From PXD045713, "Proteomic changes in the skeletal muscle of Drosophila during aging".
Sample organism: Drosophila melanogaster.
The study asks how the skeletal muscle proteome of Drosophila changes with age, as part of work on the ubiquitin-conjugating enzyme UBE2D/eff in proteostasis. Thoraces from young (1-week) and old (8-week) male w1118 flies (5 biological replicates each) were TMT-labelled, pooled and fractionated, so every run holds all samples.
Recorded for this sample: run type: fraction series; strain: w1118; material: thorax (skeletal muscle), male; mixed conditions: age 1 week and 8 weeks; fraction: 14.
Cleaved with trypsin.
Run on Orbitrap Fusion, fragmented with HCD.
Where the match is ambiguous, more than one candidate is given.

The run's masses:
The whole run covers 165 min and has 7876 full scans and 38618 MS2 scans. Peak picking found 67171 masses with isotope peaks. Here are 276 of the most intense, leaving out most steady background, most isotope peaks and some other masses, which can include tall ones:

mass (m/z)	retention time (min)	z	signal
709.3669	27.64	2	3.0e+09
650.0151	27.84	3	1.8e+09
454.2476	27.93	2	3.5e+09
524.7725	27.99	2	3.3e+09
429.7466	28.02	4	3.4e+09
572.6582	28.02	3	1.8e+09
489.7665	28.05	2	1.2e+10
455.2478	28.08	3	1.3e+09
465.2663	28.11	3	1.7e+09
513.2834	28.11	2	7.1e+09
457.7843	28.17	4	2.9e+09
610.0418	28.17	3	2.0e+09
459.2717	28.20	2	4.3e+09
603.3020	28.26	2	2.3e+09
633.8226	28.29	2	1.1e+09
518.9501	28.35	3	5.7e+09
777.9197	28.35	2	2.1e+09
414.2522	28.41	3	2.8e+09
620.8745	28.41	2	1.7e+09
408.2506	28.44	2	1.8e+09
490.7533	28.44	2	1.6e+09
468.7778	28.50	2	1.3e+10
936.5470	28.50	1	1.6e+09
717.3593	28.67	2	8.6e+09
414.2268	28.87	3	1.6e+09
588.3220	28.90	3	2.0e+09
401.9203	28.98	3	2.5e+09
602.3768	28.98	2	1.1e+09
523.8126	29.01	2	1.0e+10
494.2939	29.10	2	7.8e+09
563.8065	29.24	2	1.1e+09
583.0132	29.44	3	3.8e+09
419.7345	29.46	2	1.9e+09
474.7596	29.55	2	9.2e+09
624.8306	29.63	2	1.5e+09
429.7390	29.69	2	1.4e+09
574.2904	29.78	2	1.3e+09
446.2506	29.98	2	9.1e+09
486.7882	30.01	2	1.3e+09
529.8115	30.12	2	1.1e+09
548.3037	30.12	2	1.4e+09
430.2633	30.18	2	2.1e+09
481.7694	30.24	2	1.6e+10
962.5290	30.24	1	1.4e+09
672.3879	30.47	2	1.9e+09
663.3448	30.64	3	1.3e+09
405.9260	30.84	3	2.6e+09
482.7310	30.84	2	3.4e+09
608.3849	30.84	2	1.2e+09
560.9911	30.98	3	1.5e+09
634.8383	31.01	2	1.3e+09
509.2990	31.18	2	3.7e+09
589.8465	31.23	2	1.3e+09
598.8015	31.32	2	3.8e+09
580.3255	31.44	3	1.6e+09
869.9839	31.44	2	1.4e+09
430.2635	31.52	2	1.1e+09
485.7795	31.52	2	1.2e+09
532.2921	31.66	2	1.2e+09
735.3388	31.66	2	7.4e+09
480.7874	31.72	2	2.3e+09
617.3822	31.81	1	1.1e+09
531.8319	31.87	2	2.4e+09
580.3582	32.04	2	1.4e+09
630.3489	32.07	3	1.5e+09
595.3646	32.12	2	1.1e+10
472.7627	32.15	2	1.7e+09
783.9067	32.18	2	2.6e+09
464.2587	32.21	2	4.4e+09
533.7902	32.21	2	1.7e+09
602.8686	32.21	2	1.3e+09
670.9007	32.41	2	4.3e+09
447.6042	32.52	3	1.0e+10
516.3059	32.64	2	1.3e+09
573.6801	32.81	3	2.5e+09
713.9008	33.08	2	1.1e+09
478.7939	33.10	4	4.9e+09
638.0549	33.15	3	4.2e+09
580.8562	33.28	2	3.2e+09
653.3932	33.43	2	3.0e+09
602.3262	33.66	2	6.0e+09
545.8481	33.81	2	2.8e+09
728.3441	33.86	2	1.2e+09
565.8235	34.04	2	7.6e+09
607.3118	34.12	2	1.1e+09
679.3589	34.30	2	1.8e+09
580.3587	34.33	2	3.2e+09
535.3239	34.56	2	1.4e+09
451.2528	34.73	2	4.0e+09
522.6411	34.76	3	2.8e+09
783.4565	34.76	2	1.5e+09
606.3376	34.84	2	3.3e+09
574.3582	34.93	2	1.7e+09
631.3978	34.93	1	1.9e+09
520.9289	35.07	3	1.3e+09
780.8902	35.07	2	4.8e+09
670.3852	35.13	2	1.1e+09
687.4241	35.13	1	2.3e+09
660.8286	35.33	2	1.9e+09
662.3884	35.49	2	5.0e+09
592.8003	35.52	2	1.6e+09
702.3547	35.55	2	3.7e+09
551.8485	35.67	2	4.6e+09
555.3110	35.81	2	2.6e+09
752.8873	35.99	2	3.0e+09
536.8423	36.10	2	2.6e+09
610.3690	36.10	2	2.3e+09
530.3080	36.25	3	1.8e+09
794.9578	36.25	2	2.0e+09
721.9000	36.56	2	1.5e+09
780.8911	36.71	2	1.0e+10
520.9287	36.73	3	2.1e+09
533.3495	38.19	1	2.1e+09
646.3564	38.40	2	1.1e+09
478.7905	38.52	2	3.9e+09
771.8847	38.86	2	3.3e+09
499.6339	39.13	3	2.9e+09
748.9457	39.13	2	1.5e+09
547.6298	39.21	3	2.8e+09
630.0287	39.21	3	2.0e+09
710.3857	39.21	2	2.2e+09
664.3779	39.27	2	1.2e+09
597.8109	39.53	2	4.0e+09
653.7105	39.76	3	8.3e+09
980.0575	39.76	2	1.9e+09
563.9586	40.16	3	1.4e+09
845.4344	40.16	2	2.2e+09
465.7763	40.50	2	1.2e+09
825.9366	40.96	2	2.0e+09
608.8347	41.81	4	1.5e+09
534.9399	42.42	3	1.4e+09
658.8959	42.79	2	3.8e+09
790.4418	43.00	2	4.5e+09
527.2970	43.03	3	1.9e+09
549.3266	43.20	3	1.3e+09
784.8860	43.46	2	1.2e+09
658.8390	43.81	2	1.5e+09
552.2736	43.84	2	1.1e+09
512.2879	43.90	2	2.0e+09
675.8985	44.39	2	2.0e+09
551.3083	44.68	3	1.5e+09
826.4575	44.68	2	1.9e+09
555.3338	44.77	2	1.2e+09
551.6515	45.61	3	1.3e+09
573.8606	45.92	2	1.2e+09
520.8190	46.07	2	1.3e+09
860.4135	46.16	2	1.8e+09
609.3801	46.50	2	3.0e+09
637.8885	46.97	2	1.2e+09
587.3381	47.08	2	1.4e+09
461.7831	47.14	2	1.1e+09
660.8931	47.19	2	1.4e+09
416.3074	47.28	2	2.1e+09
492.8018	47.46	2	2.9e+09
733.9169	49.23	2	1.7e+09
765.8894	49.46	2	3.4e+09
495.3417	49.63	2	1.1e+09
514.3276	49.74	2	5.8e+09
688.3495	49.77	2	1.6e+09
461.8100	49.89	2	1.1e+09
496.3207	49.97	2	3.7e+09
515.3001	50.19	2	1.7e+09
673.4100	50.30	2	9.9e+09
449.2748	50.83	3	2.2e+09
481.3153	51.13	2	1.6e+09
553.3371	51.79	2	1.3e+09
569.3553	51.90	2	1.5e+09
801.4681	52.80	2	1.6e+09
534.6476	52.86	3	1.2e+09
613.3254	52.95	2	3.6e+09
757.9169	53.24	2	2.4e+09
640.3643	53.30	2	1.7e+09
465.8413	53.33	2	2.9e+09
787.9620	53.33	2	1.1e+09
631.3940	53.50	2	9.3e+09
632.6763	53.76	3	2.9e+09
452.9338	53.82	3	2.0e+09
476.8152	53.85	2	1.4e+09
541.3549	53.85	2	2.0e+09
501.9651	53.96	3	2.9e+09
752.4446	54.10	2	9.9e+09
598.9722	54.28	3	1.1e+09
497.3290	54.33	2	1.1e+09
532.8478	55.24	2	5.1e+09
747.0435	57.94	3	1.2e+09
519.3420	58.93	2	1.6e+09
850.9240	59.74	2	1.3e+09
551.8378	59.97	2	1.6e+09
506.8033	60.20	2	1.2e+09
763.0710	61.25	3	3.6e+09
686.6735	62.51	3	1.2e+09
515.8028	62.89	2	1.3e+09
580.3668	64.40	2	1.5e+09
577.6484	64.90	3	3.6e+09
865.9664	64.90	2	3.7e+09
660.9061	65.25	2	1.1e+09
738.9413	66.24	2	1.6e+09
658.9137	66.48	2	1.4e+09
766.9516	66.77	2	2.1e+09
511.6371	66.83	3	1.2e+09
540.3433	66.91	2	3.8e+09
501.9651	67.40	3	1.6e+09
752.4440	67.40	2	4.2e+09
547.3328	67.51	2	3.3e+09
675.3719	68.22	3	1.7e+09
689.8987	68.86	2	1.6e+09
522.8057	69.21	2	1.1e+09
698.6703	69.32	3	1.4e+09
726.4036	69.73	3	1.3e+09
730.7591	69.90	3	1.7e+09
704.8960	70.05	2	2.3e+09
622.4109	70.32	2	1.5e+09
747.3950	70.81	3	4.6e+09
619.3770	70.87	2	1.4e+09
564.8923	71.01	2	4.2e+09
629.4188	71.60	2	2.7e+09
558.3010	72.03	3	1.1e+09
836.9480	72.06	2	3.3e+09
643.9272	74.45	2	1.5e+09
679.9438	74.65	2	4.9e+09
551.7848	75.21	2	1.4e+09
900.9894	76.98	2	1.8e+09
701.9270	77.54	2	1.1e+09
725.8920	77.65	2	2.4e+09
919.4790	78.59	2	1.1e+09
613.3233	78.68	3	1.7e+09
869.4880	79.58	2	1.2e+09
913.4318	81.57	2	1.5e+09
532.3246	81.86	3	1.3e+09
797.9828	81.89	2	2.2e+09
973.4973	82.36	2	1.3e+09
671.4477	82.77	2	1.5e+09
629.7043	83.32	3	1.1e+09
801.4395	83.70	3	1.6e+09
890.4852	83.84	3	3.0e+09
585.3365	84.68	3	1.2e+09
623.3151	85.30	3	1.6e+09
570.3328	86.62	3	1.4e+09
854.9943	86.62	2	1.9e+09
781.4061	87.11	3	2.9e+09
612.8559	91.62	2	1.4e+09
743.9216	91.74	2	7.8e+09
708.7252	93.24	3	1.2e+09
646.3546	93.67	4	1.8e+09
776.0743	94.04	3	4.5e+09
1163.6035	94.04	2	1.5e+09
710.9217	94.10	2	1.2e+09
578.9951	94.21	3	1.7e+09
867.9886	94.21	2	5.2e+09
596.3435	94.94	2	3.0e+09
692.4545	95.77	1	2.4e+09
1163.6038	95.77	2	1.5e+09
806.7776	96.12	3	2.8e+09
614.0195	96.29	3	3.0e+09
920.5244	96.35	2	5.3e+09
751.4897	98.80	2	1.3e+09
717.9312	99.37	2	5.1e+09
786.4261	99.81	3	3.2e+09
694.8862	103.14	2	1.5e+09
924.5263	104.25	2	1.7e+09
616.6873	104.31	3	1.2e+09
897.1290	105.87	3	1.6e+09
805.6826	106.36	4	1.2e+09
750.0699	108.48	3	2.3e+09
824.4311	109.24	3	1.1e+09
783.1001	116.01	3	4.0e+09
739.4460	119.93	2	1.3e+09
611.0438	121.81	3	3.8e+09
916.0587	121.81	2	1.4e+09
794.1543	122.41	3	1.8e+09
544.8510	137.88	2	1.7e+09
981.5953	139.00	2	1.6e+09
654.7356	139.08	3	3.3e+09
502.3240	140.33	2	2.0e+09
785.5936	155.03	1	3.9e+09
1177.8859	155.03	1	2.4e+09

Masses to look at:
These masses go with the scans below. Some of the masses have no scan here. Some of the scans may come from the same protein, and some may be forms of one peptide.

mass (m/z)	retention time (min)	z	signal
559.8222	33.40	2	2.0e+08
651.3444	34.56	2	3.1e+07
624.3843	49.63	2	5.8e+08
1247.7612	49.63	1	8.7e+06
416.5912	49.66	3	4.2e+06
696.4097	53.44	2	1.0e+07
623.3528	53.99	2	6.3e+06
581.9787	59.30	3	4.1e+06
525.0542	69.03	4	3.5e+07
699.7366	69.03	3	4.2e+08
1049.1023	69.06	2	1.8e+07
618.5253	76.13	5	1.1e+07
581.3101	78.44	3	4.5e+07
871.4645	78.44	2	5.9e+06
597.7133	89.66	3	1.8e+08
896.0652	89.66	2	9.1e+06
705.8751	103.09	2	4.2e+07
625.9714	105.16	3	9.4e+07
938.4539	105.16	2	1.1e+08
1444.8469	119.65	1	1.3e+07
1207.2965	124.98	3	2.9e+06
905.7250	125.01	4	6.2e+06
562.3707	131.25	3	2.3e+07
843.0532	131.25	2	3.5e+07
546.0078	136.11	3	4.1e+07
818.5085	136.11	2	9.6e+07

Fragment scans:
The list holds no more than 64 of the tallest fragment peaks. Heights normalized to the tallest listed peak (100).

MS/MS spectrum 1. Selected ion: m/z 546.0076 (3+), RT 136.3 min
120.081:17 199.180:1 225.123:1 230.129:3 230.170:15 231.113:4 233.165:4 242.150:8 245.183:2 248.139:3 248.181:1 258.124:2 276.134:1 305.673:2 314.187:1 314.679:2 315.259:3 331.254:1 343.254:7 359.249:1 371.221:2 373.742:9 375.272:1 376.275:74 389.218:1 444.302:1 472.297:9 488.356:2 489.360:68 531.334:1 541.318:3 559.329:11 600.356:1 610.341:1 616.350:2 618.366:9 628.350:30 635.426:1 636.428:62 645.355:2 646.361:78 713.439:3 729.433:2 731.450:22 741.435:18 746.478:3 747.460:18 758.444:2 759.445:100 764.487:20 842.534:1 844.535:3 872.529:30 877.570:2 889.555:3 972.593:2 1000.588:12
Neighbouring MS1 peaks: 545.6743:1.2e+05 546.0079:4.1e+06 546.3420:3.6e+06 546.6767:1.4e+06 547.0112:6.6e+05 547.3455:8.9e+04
Assignments:
376.275,y1
489.360,y2
245.183,y2(2+)
636.428,y3
764.487,y4
877.570,y5
343.254,b1
472.297,b2
559.329,b3
646.361,b4
759.445,b5
872.529,b6
1000.588,b7
359.249,y1-NH3
746.478,y4-H2O
747.460,y4-NH3
541.318,b3-H2O
628.350,b4-H2O
741.435,b5-H2O
315.259,a1
444.302,a2
531.334,a3
618.366,a4
731.450,a5
844.535,a6
972.593,a7
242.150,int LQ
248.139,int QF-CO
276.134,int QF
389.218,int LQF
120.081,immonium F
230.170,intact tag
Candidate sequences:
1. [TMT6plex]-IESSLLQFLK[TMT6plex]: 99%
Source protein: Muscle-specific protein 300 kDa (Msp300, M9MRD1)

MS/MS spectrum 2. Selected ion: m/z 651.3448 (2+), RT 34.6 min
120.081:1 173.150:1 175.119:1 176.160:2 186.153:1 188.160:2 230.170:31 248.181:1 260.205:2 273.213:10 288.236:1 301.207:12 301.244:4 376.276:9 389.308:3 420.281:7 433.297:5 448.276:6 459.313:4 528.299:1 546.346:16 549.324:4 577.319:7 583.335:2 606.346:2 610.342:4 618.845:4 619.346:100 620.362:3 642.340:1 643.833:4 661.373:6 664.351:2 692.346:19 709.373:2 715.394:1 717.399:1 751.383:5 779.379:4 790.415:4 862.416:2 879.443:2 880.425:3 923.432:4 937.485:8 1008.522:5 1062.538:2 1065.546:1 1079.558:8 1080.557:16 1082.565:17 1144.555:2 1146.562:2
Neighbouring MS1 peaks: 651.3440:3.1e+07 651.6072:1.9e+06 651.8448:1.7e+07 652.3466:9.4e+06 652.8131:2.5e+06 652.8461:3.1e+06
Assignments:
376.276,y1
610.342,y3
301.207,b1
448.276,b2
577.319,b3
692.346,b4
779.379,b5
459.313,y2-CH4SO
546.346,y3-CH4SO
661.373,y4-CH4SO
790.415,y5-CH4SO
937.485,y6-CH4SO
862.416,b6-CH4SO
273.213,a1
420.281,a2
549.324,a3
664.351,a4
751.383,a5
619.346,p-CH4SO(2+)
642.340,p-H2O(2+)
120.081,immonium F
230.170,intact tag
Candidate sequences:
1. [TMT6plex]-AFEDSM[Oxidation]K[TMT6plex]: 99%
Source protein: Muscle-specific protein 300 kDa (Msp300, M9MRD1)

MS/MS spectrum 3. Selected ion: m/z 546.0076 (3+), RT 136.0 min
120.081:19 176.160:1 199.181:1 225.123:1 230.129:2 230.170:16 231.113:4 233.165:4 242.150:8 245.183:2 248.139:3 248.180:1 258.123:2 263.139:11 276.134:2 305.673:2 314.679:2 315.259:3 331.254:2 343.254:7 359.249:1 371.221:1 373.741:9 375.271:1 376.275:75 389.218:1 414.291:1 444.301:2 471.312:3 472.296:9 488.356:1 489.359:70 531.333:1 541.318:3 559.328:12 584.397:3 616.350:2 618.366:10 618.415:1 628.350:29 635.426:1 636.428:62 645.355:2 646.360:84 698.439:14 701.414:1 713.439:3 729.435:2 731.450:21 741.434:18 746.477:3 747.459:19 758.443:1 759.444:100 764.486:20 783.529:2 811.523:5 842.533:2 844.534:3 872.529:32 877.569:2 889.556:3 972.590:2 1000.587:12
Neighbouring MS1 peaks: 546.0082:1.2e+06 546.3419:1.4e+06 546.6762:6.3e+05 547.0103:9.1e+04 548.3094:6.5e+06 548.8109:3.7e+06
The same precursor as scan 1 and at about the same time. Shared peaks include that scan's b6, b7, y1, y2, y2(2+), y3, y4 and y5.
Assignments:
376.275,y1
489.359,y2
245.183,y2(2+)
636.428,y3
764.486,y4
877.569,y5
343.254,b1
472.296,b2
559.328,b3
646.360,b4
759.444,b5
872.529,b6
1000.587,b7
359.249,y1-NH3
618.415,y3-H2O
746.477,y4-H2O
747.459,y4-NH3
541.318,b3-H2O
628.350,b4-H2O
741.434,b5-H2O
315.259,a1
444.301,a2
531.333,a3
618.366,a4
731.450,a5
844.534,a6
972.590,a7
242.150,int LQ
248.139,int QF-CO
276.134,int QF
389.218,int LQF
120.081,immonium F
230.170,intact tag
Candidate sequences:
1. [TMT6plex]-IESSLLQFLK[TMT6plex]: 99%
Source protein: Muscle-specific protein 300 kDa (Msp300, M9MRD1)

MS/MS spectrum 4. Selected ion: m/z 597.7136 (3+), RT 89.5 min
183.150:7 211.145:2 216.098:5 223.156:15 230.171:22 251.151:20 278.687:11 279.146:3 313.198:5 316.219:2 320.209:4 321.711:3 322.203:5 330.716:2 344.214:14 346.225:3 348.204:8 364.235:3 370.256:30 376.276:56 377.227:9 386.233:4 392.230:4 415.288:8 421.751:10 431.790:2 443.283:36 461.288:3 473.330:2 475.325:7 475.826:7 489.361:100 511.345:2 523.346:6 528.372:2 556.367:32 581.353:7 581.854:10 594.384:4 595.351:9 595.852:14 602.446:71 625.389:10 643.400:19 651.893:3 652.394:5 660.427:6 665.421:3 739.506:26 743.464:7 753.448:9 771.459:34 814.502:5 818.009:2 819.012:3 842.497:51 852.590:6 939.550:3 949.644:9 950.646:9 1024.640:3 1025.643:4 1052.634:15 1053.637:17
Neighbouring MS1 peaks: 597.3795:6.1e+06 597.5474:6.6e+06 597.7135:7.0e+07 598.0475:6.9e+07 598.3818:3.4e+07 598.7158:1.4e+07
Assignments:
376.276,y1
489.361,y2
602.446,y3
739.506,y4
370.256,y4(2+)
852.590,y5
949.644,y6
475.325,y6(2+)
344.214,b1
443.283,b2
556.367,b3
643.400,b4
771.459,b5
842.497,b6
939.550,b7
1052.634,b8
595.351,b9(2+)
651.893,b10(2+)
625.389,b4-H2O
753.448,b5-H2O
316.219,a1
415.288,a2
528.372,a3
743.464,a5
814.502,a6
1024.640,a8
183.150,int PL-CO
211.145,int PL
216.098,int SQ
223.156,int LH-CO
251.151,int LH
348.204,int PLH
364.235,int LHL
461.288,int PLHL
230.171,intact tag
475.826,y6(2+)+i
950.646,y6+i
1025.643,a8+i
1053.637,b8+i
Candidate sequences:
1. [TMT6plex]-NVLSQAPLHLLK[TMT6plex]: 99%
Source protein: Muscle-specific protein 300 kDa (Msp300, M9MRD1)

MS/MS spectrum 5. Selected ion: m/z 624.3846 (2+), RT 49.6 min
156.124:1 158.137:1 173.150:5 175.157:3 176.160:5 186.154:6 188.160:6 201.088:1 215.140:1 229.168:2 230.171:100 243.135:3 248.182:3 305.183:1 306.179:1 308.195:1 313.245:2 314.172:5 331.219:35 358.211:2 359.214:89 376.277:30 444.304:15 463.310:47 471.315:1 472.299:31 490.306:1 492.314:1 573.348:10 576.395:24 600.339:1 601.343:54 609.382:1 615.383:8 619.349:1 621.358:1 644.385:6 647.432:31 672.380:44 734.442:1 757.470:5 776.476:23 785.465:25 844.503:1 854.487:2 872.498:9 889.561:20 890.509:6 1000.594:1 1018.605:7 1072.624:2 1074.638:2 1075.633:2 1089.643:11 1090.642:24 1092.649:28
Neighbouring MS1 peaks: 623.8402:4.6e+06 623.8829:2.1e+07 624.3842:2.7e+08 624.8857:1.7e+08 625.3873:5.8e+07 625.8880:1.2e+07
Assignments:
376.277,y1
463.310,y2
576.395,y3
647.432,y4
776.476,y5
889.561,y6
359.214,b1
472.299,b2
601.343,b3
672.380,b4
785.465,b5
872.498,b6
854.487,b6-H2O
331.219,a1
444.304,a2
573.348,a3
644.385,a4
757.470,a5
844.503,a6
615.383,p-H2O(2+)
201.088,int EA
215.140,int IE-CO
243.135,int IE
314.172,int IEA
230.171,intact tag
Candidate sequences:
1. [TMT6plex]-EIEALSK[TMT6plex]: 99%
Source protein: Muscle-specific protein 300 kDa (Msp300, M9MRD1)

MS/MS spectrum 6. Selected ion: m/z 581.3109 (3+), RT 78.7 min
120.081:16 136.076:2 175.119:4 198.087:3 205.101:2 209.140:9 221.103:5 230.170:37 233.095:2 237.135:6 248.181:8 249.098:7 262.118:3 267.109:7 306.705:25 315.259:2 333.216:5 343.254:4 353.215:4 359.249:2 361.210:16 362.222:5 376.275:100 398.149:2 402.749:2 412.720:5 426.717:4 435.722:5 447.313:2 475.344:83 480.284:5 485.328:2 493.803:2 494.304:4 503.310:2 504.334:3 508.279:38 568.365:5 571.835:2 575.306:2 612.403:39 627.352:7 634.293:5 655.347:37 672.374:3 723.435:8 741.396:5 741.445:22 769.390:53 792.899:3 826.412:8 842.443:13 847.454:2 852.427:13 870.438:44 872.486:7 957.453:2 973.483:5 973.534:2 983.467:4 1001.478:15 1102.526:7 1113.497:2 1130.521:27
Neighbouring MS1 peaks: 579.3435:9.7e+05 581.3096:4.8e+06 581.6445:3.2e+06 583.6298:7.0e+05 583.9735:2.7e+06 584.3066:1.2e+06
Assignments:
376.275,y1
475.344,y2
612.403,y3
306.705,y3(2+)
741.445,y4
872.486,y5
973.534,y6
361.210,b1
508.279,b2
655.347,b3
769.390,b4
870.438,b5
1001.478,b6
1130.521,b7
634.293,b8(2+)
359.249,y1-NH3
723.435,y4-H2O
362.222,y4-H2O(2+)
852.427,b5-H2O
983.467,b6-H2O
1113.497,b7-NH3
333.216,a1
480.284,a2
627.352,a3
741.396,a4
842.443,a5
973.483,a6
1102.526,a7
575.306,p-H2O(3+)
205.101,int TM-CO
209.140,int HV-CO
233.095,int TM
237.135,int HV
249.098,int EH-H2O
262.118,int FN
267.109,int EH
398.149,int MEH
120.081,immonium F
230.170,intact tag
Candidate sequences:
1. [TMT6plex]-MFFNTMEHVK[TMT6plex]: 99%
Source protein: Muscle-specific protein 300 kDa (Msp300, M9MRD1)

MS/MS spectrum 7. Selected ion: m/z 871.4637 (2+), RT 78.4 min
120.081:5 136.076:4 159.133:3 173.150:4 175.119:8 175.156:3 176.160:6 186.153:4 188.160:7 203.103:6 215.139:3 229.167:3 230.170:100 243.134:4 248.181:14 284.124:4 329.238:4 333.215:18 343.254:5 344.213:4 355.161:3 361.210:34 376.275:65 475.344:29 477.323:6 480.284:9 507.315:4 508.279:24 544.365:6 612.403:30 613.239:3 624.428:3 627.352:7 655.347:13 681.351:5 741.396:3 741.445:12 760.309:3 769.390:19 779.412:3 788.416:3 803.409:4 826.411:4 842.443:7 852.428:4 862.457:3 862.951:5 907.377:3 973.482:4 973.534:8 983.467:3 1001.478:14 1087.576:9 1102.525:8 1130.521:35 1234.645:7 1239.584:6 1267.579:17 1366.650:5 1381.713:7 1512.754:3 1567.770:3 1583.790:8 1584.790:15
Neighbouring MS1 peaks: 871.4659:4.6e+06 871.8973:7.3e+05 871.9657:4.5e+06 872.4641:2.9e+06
The same neutral mass as scan 6, at another charge and at about the same time. The peaks in common include that scan's b4, b6, b7, y1, y2, y3, y4 and y6.
Assignments:
376.275,y1
475.344,y2
612.403,y3
741.445,y4
973.534,y6
1087.576,y7
1234.645,y8
1381.713,y9
361.210,b1
508.279,b2
655.347,b3
769.390,b4
1001.478,b6
1130.521,b7
1267.579,b8
1366.650,b9
852.428,b5-H2O
983.467,b6-H2O
333.215,a1
480.284,a2
627.352,a3
741.396,a4
973.482,a6
1102.525,a7
1239.584,a8
862.457,p-H2O(2+)
862.951,p-NH3(2+)
120.081,immonium F
230.170,intact tag
Candidate sequences:
1. [TMT6plex]-MFFNTMEHVK[TMT6plex]: 99%
Source protein: Muscle-specific protein 300 kDa (Msp300, M9MRD1)

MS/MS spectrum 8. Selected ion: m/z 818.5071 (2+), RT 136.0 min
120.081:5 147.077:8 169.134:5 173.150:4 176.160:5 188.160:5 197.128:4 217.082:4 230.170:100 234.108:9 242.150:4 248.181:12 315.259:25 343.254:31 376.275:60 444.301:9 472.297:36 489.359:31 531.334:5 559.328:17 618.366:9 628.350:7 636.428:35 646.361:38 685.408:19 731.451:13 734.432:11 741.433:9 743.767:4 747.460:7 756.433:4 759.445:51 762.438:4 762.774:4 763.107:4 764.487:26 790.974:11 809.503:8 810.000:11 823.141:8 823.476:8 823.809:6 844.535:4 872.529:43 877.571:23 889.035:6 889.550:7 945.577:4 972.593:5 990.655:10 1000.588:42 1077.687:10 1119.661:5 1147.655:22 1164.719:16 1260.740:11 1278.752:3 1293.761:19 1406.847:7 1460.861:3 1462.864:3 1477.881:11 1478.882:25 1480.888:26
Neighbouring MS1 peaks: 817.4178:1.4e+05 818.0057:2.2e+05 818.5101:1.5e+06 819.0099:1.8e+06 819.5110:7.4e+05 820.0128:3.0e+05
Same neutral mass as scan 1, in a different charge state and at about the same time. Shared peaks include that scan's b5, b6, b7, y1, y2, y3, y4 and y5.
Assignments:
376.275,y1
489.359,y2
636.428,y3
764.487,y4
877.571,y5
990.655,y6
1077.687,y7
1164.719,y8
1293.761,y9
343.254,b1
472.297,b2
559.328,b3
646.361,b4
759.445,b5
872.529,b6
1000.588,b7
1147.655,b8
1260.740,b9
747.460,y4-NH3
628.350,b4-H2O
741.433,b5-H2O
315.259,a1
444.301,a2
531.334,a3
618.366,a4
731.451,a5
844.535,a6
972.593,a7
1119.661,a8
809.503,p-H2O(2+)
810.000,p-NH3(2+)
217.082,int ES
242.150,int LQ
120.081,immonium F
230.170,intact tag
Candidate sequences:
1. [TMT6plex]-IESSLLQFLK[TMT6plex]: 99%
Source protein: Muscle-specific protein 300 kDa (Msp300, M9MRD1)

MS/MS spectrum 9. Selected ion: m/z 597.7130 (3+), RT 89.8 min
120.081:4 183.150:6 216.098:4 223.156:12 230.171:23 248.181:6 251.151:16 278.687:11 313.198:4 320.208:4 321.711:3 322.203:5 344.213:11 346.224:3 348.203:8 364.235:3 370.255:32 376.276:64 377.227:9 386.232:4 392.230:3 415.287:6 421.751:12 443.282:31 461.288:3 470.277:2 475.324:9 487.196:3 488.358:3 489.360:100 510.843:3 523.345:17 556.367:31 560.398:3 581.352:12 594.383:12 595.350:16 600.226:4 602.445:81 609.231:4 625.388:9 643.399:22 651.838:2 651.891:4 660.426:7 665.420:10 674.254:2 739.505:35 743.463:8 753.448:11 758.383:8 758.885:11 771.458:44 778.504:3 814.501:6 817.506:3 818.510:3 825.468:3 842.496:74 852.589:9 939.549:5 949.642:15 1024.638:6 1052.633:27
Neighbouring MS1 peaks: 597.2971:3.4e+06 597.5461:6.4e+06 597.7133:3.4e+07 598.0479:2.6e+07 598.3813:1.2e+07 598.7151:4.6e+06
The same precursor as scan 4 and at about the same time. Shared peaks include that scan's y1, y2, y3, y4, y4(2+), y5, y6 and y6(2+).
Assignments:
376.276,y1
489.360,y2
602.445,y3
739.505,y4
370.255,y4(2+)
852.589,y5
949.642,y6
475.324,y6(2+)
510.843,y7(2+)
344.213,b1
443.282,b2
556.367,b3
643.399,b4
771.458,b5
842.496,b6
939.549,b7
1052.633,b8
595.350,b9(2+)
651.891,b10(2+)
625.388,b4-H2O
753.448,b5-H2O
825.468,b6-NH3
415.287,a2
743.463,a5
814.501,a6
1024.638,a8
216.098,int SQ
223.156,int LH-CO
251.151,int LH
348.203,int PLH
364.235,int LHL
461.288,int PLHL
230.171,intact tag
Candidate sequences:
1. [TMT6plex]-NVLSQAPLHLLK[TMT6plex]: 99%
Source protein: Muscle-specific protein 300 kDa (Msp300, M9MRD1)

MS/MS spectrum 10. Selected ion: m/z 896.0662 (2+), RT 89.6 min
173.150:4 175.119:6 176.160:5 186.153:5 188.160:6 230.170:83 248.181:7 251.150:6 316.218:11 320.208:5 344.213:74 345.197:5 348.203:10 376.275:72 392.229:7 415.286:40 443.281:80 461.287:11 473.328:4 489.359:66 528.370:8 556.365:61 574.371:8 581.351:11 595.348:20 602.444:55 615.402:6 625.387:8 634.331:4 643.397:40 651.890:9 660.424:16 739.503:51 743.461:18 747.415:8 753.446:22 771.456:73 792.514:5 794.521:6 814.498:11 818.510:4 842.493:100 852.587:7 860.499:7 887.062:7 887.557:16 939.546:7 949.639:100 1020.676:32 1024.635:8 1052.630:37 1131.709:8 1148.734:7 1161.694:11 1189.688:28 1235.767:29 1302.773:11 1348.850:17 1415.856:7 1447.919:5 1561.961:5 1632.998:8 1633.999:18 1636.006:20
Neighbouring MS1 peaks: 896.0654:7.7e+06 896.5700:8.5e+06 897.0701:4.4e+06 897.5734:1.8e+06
Same neutral mass as scan 9, at another charge and at about the same time. Shared peaks include scan 9's b9(2+), b10(2+), y1, y2, y3, y4, y5 and y6.
Assignments:
376.275,y1
489.359,y2
602.444,y3
739.503,y4
852.587,y5
949.639,y6
1020.676,y7
1148.734,y8
1235.767,y9
1348.850,y10
1447.919,y11
344.213,b1
443.281,b2
556.365,b3
643.397,b4
771.456,b5
842.493,b6
939.546,b7
1052.630,b8
1189.688,b9
595.348,b9(2+)
1302.773,b10
651.890,b10(2+)
1415.856,b11
1131.709,y8-NH3
625.387,b4-H2O
753.446,b5-H2O
316.218,a1
415.286,a2
528.370,a3
615.402,a4
743.461,a5
814.498,a6
1024.635,a8
1161.694,a9
887.062,p-H2O(2+)
887.557,p-NH3(2+)
251.150,int LH
348.203,int PLH
461.287,int PLHL
574.371,int PLHLL
230.170,intact tag
Candidate sequences:
1. [TMT6plex]-NVLSQAPLHLLK[TMT6plex]: 99%
Source protein: Muscle-specific protein 300 kDa (Msp300, M9MRD1)

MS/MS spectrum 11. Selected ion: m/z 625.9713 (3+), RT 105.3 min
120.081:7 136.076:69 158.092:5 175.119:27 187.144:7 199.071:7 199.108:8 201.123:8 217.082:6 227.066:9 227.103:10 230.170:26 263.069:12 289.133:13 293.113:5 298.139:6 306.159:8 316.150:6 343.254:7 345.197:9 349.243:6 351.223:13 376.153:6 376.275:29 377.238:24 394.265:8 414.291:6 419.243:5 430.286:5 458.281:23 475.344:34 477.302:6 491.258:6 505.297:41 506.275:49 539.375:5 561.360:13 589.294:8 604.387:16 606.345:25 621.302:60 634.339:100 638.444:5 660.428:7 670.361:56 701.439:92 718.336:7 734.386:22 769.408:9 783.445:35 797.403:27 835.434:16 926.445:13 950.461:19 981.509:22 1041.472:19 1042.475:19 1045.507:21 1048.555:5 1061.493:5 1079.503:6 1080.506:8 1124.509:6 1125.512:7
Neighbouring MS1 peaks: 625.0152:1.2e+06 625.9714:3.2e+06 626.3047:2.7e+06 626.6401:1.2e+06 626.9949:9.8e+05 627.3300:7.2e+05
Assignments:
175.119,y1
306.159,y2
419.243,y3
506.275,y4
621.302,y5
734.386,y6
835.434,y7
950.461,y8
1079.503,y9
377.238,b1
505.297,b2
634.339,b3
797.403,b4
926.445,b5
1041.472,b6
158.092,y1-NH3
289.133,y2-NH3
1061.493,y9-H2O
1124.509,b7-H2O
349.243,a1
477.302,a2
606.345,a3
769.408,a4
199.071,int DT-H2O
201.123,int SI
217.082,int DT
293.113,int EY
298.139,int LDS-H2O
316.150,int LDS
120.081,immonium F
136.076,immonium Y
230.170,intact tag
1042.475,b6+i
1080.506,y9+i
1125.512,b7-H2O+i
Candidate sequences:
1. [TMT6plex]-FQEYEDTLDSIMR: 99%
Source protein: Muscle-specific protein 300 kDa (Msp300, M9MRD1)

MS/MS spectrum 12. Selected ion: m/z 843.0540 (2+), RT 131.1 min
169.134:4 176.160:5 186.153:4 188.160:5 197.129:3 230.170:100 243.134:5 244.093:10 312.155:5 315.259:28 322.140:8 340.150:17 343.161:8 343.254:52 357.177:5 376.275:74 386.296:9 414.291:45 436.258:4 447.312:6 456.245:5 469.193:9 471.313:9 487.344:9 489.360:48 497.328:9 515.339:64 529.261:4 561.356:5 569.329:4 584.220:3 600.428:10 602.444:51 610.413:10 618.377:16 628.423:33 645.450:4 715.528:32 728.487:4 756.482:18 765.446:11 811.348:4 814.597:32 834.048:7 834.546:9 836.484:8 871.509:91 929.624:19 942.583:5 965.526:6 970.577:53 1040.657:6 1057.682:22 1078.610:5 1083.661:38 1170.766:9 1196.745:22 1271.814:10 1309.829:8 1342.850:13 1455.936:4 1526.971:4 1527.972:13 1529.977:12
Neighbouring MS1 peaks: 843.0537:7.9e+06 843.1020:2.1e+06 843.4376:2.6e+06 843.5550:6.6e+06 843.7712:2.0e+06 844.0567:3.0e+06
Assignments:
376.275,y1
489.360,y2
602.444,y3
715.528,y4
814.597,y5
929.624,y6
1057.682,y7
1170.766,y8
1271.814,y9
1342.850,y10
343.254,b1
414.291,b2
515.339,b3
628.423,b4
756.482,b5
871.509,b6
970.577,b7
1083.661,b8
1196.745,b9
1309.829,b10
1040.657,y7-NH3
497.328,b3-H2O
610.413,b4-H2O
315.259,a1
386.296,a2
487.344,a3
600.428,a4
728.487,a5
942.583,a7
834.048,p-H2O(2+)
834.546,p-NH3(2+)
244.093,int QD
343.161,int QDV
357.177,int IQD
456.245,int IQDV
230.170,intact tag
Candidate sequences:
1. [TMT6plex]-LATIQDVILLK[TMT6plex]: 99%
Source protein: Muscle-specific protein 300 kDa (Msp300, M9MRD1)

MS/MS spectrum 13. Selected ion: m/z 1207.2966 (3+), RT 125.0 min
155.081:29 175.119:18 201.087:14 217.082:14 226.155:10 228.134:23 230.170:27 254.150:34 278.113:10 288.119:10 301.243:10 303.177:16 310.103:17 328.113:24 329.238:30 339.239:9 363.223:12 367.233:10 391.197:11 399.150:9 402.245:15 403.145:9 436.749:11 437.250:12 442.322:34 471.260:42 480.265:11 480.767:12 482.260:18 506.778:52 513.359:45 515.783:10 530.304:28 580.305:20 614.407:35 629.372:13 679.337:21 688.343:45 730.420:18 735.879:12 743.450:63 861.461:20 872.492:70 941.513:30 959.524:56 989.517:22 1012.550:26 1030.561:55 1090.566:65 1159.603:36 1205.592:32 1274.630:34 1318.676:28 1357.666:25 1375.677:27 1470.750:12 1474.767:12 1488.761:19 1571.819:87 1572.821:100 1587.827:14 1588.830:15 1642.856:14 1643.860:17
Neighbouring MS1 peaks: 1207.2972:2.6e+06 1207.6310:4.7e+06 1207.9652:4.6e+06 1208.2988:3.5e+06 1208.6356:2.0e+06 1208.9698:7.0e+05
Assignments:
175.119,y1
303.177,y2
402.245,y3
530.304,y4
629.372,y5
730.420,y6
861.461,y7
989.517,y8
1090.566,y9
1205.592,y10
1318.676,y11
1474.767,y13
1571.819,y14
1642.856,y15
329.238,b1
442.322,b2
513.359,b3
614.407,b4
743.450,b5
872.492,b6
959.524,b7
1030.561,b8
1159.603,b9
1274.630,b10
1375.677,b11
1488.761,b12
1587.827,b13
941.513,b7-H2O
1012.550,b8-H2O
1357.666,b11-H2O
1470.750,b12-H2O
301.243,a1
155.081,int PG
201.087,int AE
217.082,int ES
228.134,int LN
254.150,int PGV
278.113,int NY
288.119,int ESA
367.233,int PGVI
391.197,int LNY
403.145,int SAED
482.260,int PGVID
230.170,intact tag
1572.821,y14+i
1588.830,b13+i
1643.860,y15+i
Candidate sequences:
1. [TMT6plex]-VLATEESAEDTLVLNYAPGVIDTQMTVQVQR: 99%
Source protein: Sepiapterin reductase (CG12117, B4F5L3)

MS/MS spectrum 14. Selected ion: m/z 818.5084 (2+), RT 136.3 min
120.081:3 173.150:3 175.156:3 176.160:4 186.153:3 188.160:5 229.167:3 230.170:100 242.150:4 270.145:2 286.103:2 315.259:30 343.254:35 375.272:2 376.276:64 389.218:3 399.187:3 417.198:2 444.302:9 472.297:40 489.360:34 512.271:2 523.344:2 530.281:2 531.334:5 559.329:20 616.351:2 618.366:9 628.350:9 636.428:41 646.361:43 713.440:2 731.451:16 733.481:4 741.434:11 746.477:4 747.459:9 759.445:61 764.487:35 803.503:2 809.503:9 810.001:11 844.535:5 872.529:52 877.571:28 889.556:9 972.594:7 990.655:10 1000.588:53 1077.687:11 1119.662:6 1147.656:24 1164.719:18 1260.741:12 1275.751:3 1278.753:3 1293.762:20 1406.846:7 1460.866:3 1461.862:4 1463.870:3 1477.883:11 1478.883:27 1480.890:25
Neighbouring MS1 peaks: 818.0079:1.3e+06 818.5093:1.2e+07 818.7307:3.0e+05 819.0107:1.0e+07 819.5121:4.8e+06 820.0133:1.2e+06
Same neutral mass as scan 1, at another charge and at about the same time. The peaks in common include that scan's b5, b6, b7, y1, y2, y3, y4 and y5.
Assignments:
376.276,y1
489.360,y2
636.428,y3
764.487,y4
877.571,y5
990.655,y6
1077.687,y7
1164.719,y8
1293.762,y9
343.254,b1
472.297,b2
559.329,b3
646.361,b4
759.445,b5
872.529,b6
1000.588,b7
1147.656,b8
1260.741,b9
746.477,y4-H2O
747.459,y4-NH3
1275.751,y9-H2O
628.350,b4-H2O
741.434,b5-H2O
315.259,a1
444.302,a2
531.334,a3
618.366,a4
731.451,a5
844.535,a6
972.594,a7
1119.662,a8
809.503,p-H2O(2+)
810.001,p-NH3(2+)
242.150,int LQ
389.218,int LQF
417.198,int ESSL
120.081,immonium F
230.170,intact tag
Candidate sequences:
1. [TMT6plex]-IESSLLQFLK[TMT6plex]: 99%
Source protein: Muscle-specific protein 300 kDa (Msp300, M9MRD1)

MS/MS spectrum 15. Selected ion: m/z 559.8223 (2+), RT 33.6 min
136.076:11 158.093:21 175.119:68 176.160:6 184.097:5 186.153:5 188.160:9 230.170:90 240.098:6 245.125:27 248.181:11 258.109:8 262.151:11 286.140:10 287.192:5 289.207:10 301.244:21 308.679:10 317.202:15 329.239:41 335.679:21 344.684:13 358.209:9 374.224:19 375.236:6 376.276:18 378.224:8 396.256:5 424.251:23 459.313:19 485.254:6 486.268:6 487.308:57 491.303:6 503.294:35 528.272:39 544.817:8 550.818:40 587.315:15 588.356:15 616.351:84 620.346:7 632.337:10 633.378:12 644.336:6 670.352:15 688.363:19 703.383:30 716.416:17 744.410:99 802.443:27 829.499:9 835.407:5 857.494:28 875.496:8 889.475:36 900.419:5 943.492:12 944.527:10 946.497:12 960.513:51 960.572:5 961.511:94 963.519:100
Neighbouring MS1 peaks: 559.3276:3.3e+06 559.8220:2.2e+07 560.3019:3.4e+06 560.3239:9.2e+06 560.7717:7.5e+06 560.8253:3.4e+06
Assignments:
175.119,y1
262.151,y2
375.236,y3
503.294,y4
632.337,y5
802.443,y7
317.202,b1
374.224,b2
487.308,b3
616.351,b4
744.410,b5
857.494,b6
944.527,b7
158.093,y1-NH3
245.125,y2-NH3
358.209,y3-NH3
486.268,y4-NH3
289.207,a1
459.313,a3
588.356,a4
716.416,a5
829.499,a6
550.818,p-H2O(2+)
240.098,int EQ-H2O
258.109,int EQ
230.170,intact tag
Candidate sequences:
1. [TMT6plex]-SGIEQLSR: 99%
Source protein: Muscle-specific protein 300 kDa (Msp300, M9MRD1)

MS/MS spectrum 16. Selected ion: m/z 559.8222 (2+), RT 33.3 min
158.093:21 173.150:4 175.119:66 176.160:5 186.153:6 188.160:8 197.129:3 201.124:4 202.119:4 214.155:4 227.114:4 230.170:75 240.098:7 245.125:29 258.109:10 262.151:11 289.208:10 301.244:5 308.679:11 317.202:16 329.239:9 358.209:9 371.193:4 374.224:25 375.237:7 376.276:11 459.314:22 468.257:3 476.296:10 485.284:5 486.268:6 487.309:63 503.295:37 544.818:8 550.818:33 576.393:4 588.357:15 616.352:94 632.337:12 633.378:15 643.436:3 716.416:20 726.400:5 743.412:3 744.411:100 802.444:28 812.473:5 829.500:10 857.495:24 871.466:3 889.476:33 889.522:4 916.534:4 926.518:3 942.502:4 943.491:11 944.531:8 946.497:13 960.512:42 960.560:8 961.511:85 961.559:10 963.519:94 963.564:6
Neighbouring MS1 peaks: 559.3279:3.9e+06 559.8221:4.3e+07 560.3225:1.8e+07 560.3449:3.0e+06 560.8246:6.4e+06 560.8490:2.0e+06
Same precursor as scan 15 and at about the same time. Shared peaks include that scan's b6, b7, y1, y2, y3, y4, y5 and y7.
Assignments:
175.119,y1
262.151,y2
375.237,y3
503.295,y4
632.337,y5
802.444,y7
317.202,b1
374.224,b2
487.309,b3
616.352,b4
744.411,b5
857.495,b6
944.531,b7
158.093,y1-NH3
245.125,y2-NH3
358.209,y3-NH3
485.284,y4-H2O
486.268,y4-NH3
726.400,b5-H2O
926.518,b7-H2O
289.208,a1
459.314,a3
588.357,a4
716.416,a5
829.500,a6
916.534,a7
550.818,p-H2O(2+)
201.124,int LS
240.098,int EQ-H2O
258.109,int EQ
371.193,int IEQ
230.170,intact tag
Candidate sequences:
1. [TMT6plex]-SGIEQLSR: 99%
Source protein: Muscle-specific protein 300 kDa (Msp300, M9MRD1)

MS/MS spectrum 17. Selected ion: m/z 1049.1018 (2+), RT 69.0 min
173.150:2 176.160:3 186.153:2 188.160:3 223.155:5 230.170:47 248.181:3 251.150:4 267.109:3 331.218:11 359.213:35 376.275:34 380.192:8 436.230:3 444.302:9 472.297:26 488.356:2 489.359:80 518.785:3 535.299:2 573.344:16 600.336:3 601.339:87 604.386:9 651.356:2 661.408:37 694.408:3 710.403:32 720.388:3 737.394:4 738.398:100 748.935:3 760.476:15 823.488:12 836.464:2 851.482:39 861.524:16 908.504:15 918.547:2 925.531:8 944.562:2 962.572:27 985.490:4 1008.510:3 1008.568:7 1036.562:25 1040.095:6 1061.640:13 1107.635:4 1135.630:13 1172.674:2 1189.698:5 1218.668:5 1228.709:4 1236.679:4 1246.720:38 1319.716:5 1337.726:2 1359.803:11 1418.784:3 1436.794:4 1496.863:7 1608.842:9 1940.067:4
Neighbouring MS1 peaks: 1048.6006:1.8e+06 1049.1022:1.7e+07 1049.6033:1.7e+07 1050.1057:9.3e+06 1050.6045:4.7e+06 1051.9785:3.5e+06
Assignments:
376.275,y1
489.359,y2
604.386,y3
661.408,y4
760.476,y5
861.524,y6
962.572,y7
1061.640,y8
1189.698,y9
1246.720,y10
1359.803,y11
1496.863,y12
748.935,y12(2+)
359.213,b1
472.297,b2
601.339,b3
738.398,b4
851.482,b5
908.504,b6
1036.562,b7
518.785,b7(2+)
1135.630,b8
1236.679,b9
1337.726,b10
1436.794,b11
1608.842,b13
944.562,y7-H2O
1172.674,y9-NH3
1228.709,y10-H2O
720.388,b4-H2O
1218.668,b9-H2O
1319.716,b10-H2O
1418.784,b11-H2O
331.218,a1
444.302,a2
573.344,a3
710.403,a4
823.488,a5
1008.568,a7
1107.635,a8
1040.095,p-H2O(2+)
223.155,int HI-CO
251.150,int HI
267.109,int EH
380.192,int LEH
436.230,int HIGQ
230.170,intact tag
Candidate sequences:
1. [TMT6plex]-ELEHIGQVTTVGDLK[TMT6plex]: 99%
Source protein: Muscle-specific protein 300 kDa (Msp300, M9MRD1)

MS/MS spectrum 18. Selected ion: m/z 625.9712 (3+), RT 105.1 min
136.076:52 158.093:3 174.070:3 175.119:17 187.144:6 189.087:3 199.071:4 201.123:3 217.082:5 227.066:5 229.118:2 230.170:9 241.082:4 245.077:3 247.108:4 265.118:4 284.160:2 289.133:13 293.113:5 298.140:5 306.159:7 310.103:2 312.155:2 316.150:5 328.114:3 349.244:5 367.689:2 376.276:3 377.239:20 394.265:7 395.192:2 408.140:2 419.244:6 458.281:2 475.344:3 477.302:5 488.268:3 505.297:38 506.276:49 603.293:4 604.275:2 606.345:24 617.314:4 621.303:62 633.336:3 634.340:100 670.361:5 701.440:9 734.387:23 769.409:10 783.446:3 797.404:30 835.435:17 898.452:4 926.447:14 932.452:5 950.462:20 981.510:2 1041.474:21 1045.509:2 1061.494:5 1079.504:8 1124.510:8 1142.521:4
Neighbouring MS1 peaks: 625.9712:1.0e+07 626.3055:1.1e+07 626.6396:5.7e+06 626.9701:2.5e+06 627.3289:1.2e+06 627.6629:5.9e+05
The same precursor as scan 11 and at about the same time. Shared peaks include scan 11's y2, y3, y4, y5, y6, y7, y8 and y9.
Assignments:
175.119,y1
306.159,y2
419.244,y3
506.276,y4
621.303,y5
734.387,y6
835.435,y7
950.462,y8
1079.504,y9
377.239,b1
505.297,b2
634.340,b3
797.404,b4
926.447,b5
1041.474,b6
1142.521,b7
158.093,y1-NH3
289.133,y2-NH3
603.293,y5-H2O
604.275,y5-NH3
932.452,y8-H2O
1061.494,y9-H2O
488.268,b2-NH3
617.314,b3-NH3
1124.510,b7-H2O
349.244,a1
477.302,a2
606.345,a3
769.409,a4
898.452,a5
189.087,int DT-CO
199.071,int DT-H2O
201.123,int SI
217.082,int DT
227.066,int ED-H2O
229.118,int LD
245.077,int ED
265.118,int EY-CO
293.113,int EY
298.140,int LDS-H2O
316.150,int LDS
408.140,int YED
136.076,immonium Y
230.170,intact tag
Candidate sequences:
1. [TMT6plex]-FQEYEDTLDSIMR: 99%
Source protein: Muscle-specific protein 300 kDa (Msp300, M9MRD1)

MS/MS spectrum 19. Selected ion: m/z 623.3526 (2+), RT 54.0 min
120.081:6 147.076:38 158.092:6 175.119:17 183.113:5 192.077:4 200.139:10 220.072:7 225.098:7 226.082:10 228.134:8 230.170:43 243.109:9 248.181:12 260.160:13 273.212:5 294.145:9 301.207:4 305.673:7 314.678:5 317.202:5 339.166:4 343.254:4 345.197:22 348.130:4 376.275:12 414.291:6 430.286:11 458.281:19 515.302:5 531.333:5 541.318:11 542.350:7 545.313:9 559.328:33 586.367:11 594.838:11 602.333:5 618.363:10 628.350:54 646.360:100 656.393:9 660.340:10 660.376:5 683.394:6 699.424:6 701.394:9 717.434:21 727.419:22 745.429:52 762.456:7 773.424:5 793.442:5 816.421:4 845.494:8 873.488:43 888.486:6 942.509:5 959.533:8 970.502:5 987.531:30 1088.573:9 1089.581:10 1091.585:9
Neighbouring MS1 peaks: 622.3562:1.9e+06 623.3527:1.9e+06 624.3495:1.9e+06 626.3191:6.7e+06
Assignments:
175.119,y1
586.367,y5
701.394,y6
816.421,y7
317.202,b1
430.286,b2
545.313,b3
660.340,b4
773.424,b5
158.092,y1-NH3
745.429,a5
230.170,intact tag
Candidate sequences:
1. [TMT6plex]-SLDDLLQGR: 90%
Source protein: Muscle-specific protein 300 kDa (Msp300, M9MRD1)

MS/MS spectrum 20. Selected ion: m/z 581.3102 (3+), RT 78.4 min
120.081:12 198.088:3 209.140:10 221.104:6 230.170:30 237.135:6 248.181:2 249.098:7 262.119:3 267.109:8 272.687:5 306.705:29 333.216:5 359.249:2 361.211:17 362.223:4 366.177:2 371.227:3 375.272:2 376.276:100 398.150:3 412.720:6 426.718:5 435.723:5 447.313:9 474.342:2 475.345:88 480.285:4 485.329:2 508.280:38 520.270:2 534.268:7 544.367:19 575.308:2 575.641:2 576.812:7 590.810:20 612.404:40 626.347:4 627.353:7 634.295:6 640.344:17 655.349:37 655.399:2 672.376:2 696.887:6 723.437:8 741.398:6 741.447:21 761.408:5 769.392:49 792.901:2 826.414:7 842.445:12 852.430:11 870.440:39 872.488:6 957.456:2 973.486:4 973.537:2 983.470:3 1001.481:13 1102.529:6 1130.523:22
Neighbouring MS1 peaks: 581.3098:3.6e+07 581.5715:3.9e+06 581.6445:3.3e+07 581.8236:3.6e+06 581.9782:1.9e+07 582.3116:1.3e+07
The same precursor as scan 6 and at about the same time. Shared peaks include that scan's b8(2+), y1, y2, y3, y3(2+), y4, y5 and y6.
Assignments:
376.276,y1
475.345,y2
612.404,y3
306.705,y3(2+)
741.447,y4
371.227,y4(2+)
872.488,y5
973.537,y6
361.211,b1
508.280,b2
655.349,b3
769.392,b4
870.440,b5
1001.481,b6
1130.523,b7
634.295,b8(2+)
359.249,y1-NH3
723.437,y4-H2O
362.223,y4-H2O(2+)
852.430,b5-H2O
983.470,b6-H2O
333.216,a1
480.285,a2
627.353,a3
741.398,a4
842.445,a5
973.486,a6
1102.529,a7
575.308,p-H2O(3+)
575.641,p-NH3(3+)
209.140,int HV-CO
237.135,int HV
249.098,int EH-H2O
262.119,int FN
267.109,int EH
366.177,int EHV
398.150,int MEH
120.081,immonium F
230.170,intact tag
Candidate sequences:
1. [TMT6plex]-MFFNTMEHVK[TMT6plex]: 99%
Source protein: Muscle-specific protein 300 kDa (Msp300, M9MRD1)

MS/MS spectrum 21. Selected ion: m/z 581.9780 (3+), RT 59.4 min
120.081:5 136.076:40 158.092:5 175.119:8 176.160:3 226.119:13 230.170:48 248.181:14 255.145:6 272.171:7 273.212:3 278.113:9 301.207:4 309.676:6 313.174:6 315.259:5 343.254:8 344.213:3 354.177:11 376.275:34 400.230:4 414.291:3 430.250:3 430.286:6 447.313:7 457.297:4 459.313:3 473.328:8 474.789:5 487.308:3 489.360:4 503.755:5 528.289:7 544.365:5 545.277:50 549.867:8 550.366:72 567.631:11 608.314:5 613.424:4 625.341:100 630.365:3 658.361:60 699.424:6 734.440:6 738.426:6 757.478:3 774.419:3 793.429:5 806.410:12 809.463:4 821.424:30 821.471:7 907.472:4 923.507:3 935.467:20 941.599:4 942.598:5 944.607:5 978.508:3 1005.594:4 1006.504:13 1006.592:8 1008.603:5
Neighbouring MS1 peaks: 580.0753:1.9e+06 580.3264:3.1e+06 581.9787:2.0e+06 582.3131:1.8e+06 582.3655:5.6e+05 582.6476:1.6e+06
Assignments:
175.119,y1
272.171,y2
400.230,y3
528.289,y4
625.341,y5
313.174,y5(2+)
738.426,y6
809.463,y7
923.507,y8
301.207,b1
430.250,b2
545.277,b3
658.361,b4
821.424,b5
935.467,b6
1006.504,b7
158.092,y1-NH3
255.145,y2-NH3
608.314,y5-NH3
273.212,a1
630.365,a4
793.429,a5
907.472,a6
978.508,a7
226.119,int PQ
278.113,int YN
354.177,int PQQ
136.076,immonium Y
230.170,intact tag
Candidate sequences:
1. [TMT6plex]-AEDLYNAIPQQPR: 99%
Source protein: Muscle-specific protein 300 kDa (Msp300, M9MRD1)

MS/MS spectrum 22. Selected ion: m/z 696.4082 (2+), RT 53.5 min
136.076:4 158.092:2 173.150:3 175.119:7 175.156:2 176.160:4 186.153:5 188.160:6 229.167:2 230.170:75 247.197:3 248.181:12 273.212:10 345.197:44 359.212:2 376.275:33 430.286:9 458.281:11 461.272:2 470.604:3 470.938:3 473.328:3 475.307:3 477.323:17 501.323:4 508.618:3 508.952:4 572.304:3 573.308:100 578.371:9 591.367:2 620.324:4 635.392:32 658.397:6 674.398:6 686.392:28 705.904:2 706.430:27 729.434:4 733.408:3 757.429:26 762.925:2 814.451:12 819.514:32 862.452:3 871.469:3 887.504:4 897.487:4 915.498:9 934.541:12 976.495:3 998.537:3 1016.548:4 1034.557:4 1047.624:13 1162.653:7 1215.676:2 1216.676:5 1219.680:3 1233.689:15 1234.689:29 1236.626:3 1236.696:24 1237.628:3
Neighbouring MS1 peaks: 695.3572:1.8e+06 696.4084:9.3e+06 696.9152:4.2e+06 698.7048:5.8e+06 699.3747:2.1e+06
Assignments:
376.275,y1
477.323,y2
578.371,y3
635.392,y4
706.430,y5
819.514,y6
934.541,y7
1047.624,y8
345.197,b1
458.281,b2
573.308,b3
686.392,b4
757.429,b5
814.451,b6
915.498,b7
1016.548,b8
897.487,b7-H2O
998.537,b8-H2O
430.286,a2
658.397,a4
729.434,a5
887.504,a7
230.170,intact tag
Candidate sequences:
1. [TMT6plex]-DLDLAGTTK[TMT6plex]: 99%
Source protein: Muscle-specific protein 300 kDa (Msp300, M9MRD1)

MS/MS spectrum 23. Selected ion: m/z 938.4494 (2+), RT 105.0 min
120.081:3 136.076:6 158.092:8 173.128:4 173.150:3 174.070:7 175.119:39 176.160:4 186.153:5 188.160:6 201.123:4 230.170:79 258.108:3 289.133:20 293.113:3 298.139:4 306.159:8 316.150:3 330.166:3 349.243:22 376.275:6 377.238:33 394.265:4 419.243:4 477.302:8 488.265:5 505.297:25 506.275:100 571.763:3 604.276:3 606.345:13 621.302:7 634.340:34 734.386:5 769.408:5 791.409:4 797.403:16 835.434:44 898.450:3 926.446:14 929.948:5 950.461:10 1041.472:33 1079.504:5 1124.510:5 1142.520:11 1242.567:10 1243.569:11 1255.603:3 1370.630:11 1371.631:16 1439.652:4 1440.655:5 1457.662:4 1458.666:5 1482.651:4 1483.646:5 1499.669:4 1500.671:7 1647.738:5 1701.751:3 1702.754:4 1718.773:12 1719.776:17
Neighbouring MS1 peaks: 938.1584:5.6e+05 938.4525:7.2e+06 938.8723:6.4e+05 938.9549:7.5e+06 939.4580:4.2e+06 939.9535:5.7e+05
The same neutral mass as scan 18, in a different charge state and at about the same time. Shared peaks include scan 18's y2, y3, y4, y5, y6, y7, y8 and y9.
Assignments:
175.119,y1
306.159,y2
419.243,y3
506.275,y4
621.302,y5
734.386,y6
835.434,y7
950.461,y8
1079.504,y9
1242.567,y10
1499.669,y12
377.238,b1
505.297,b2
634.340,b3
797.403,b4
926.446,b5
1041.472,b6
1142.520,b7
1255.603,b8
1370.630,b9
1457.662,b10
158.092,y1-NH3
289.133,y2-NH3
488.265,y4-H2O
604.276,y5-NH3
1482.651,y12-NH3
1124.510,b7-H2O
1439.652,b10-H2O
349.243,a1
477.302,a2
606.345,a3
769.408,a4
898.450,a5
929.948,p-NH3(2+)
173.128,int SI-CO
201.123,int SI
258.108,int QE
293.113,int EY
298.139,int LDS-H2O
316.150,int LDS
330.166,int DTL
120.081,immonium F
136.076,immonium Y
230.170,intact tag
1243.569,y10+i
1371.631,b9+i
1440.655,b10-H2O+i
1458.666,b10+i
1483.646,y12-NH3+i
1500.671,y12+i
Candidate sequences:
1. [TMT6plex]-FQEYEDTLDSIMR: 99%
Source protein: Muscle-specific protein 300 kDa (Msp300, M9MRD1)

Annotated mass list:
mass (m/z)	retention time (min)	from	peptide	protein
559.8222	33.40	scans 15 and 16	[TMT6plex]-SGIEQLSR	Msp300
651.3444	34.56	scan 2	[TMT6plex]-AFEDSM[Oxidation]K[TMT6plex]	Msp300
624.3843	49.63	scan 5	[TMT6plex]-EIEALSK[TMT6plex]	Msp300
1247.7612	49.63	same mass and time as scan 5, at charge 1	[TMT6plex]-EIEALSK[TMT6plex]	Msp300
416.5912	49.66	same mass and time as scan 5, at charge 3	[TMT6plex]-EIEALSK[TMT6plex]	Msp300
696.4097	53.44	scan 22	[TMT6plex]-DLDLAGTTK[TMT6plex]	Msp300
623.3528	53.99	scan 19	[TMT6plex]-SLDDLLQGR	Msp300
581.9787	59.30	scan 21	[TMT6plex]-AEDLYNAIPQQPR	Msp300
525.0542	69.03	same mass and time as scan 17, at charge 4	[TMT6plex]-ELEHIGQVTTVGDLK[TMT6plex]	Msp300
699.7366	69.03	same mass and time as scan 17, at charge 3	[TMT6plex]-ELEHIGQVTTVGDLK[TMT6plex]	Msp300
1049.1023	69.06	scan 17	[TMT6plex]-ELEHIGQVTTVGDLK[TMT6plex]	Msp300
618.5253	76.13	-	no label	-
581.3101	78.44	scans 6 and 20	[TMT6plex]-MFFNTMEHVK[TMT6plex]	Msp300
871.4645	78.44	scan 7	[TMT6plex]-MFFNTMEHVK[TMT6plex]	Msp300
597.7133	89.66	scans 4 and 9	[TMT6plex]-NVLSQAPLHLLK[TMT6plex]	Msp300
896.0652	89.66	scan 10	[TMT6plex]-NVLSQAPLHLLK[TMT6plex]	Msp300
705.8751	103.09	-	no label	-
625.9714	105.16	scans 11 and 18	[TMT6plex]-FQEYEDTLDSIMR	Msp300
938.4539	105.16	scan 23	[TMT6plex]-FQEYEDTLDSIMR	Msp300
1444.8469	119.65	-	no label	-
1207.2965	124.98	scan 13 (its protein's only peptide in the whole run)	[TMT6plex]-VLATEESAEDTLVLNYAPGVIDTQMTVQVQR	Sepiapterin reductase (B4F5L3) (rests on one peptide)
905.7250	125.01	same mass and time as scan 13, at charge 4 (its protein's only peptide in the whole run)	[TMT6plex]-VLATEESAEDTLVLNYAPGVIDTQMTVQVQR	Sepiapterin reductase (B4F5L3) (rests on one peptide)
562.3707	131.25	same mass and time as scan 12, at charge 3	[TMT6plex]-LATIQDVILLK[TMT6plex]	Msp300
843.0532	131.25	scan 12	[TMT6plex]-LATIQDVILLK[TMT6plex]	Msp300
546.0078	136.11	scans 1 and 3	[TMT6plex]-IESSLLQFLK[TMT6plex]	Msp300
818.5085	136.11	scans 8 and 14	[TMT6plex]-IESSLLQFLK[TMT6plex]	Msp300

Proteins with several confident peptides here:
- Scans 1, 2, 3, 4, 5, 6, 7, 8, 9, 10, 11, 12, 14, 15, 16, 17, 18, 19, 20, 21, 22 and 23: 12 peptides of Muscle-specific protein 300 kDa (Msp300, M9MRD1). These scans cover residues 408-416, 1295-1302, 1591-1602, 2014-2023, 2693-2705, 2992-3001, 4963-4973, 6535-6547, 7137-7145, 7147-7153, 7829-7835 and 8154-8168 of its 12345 residues.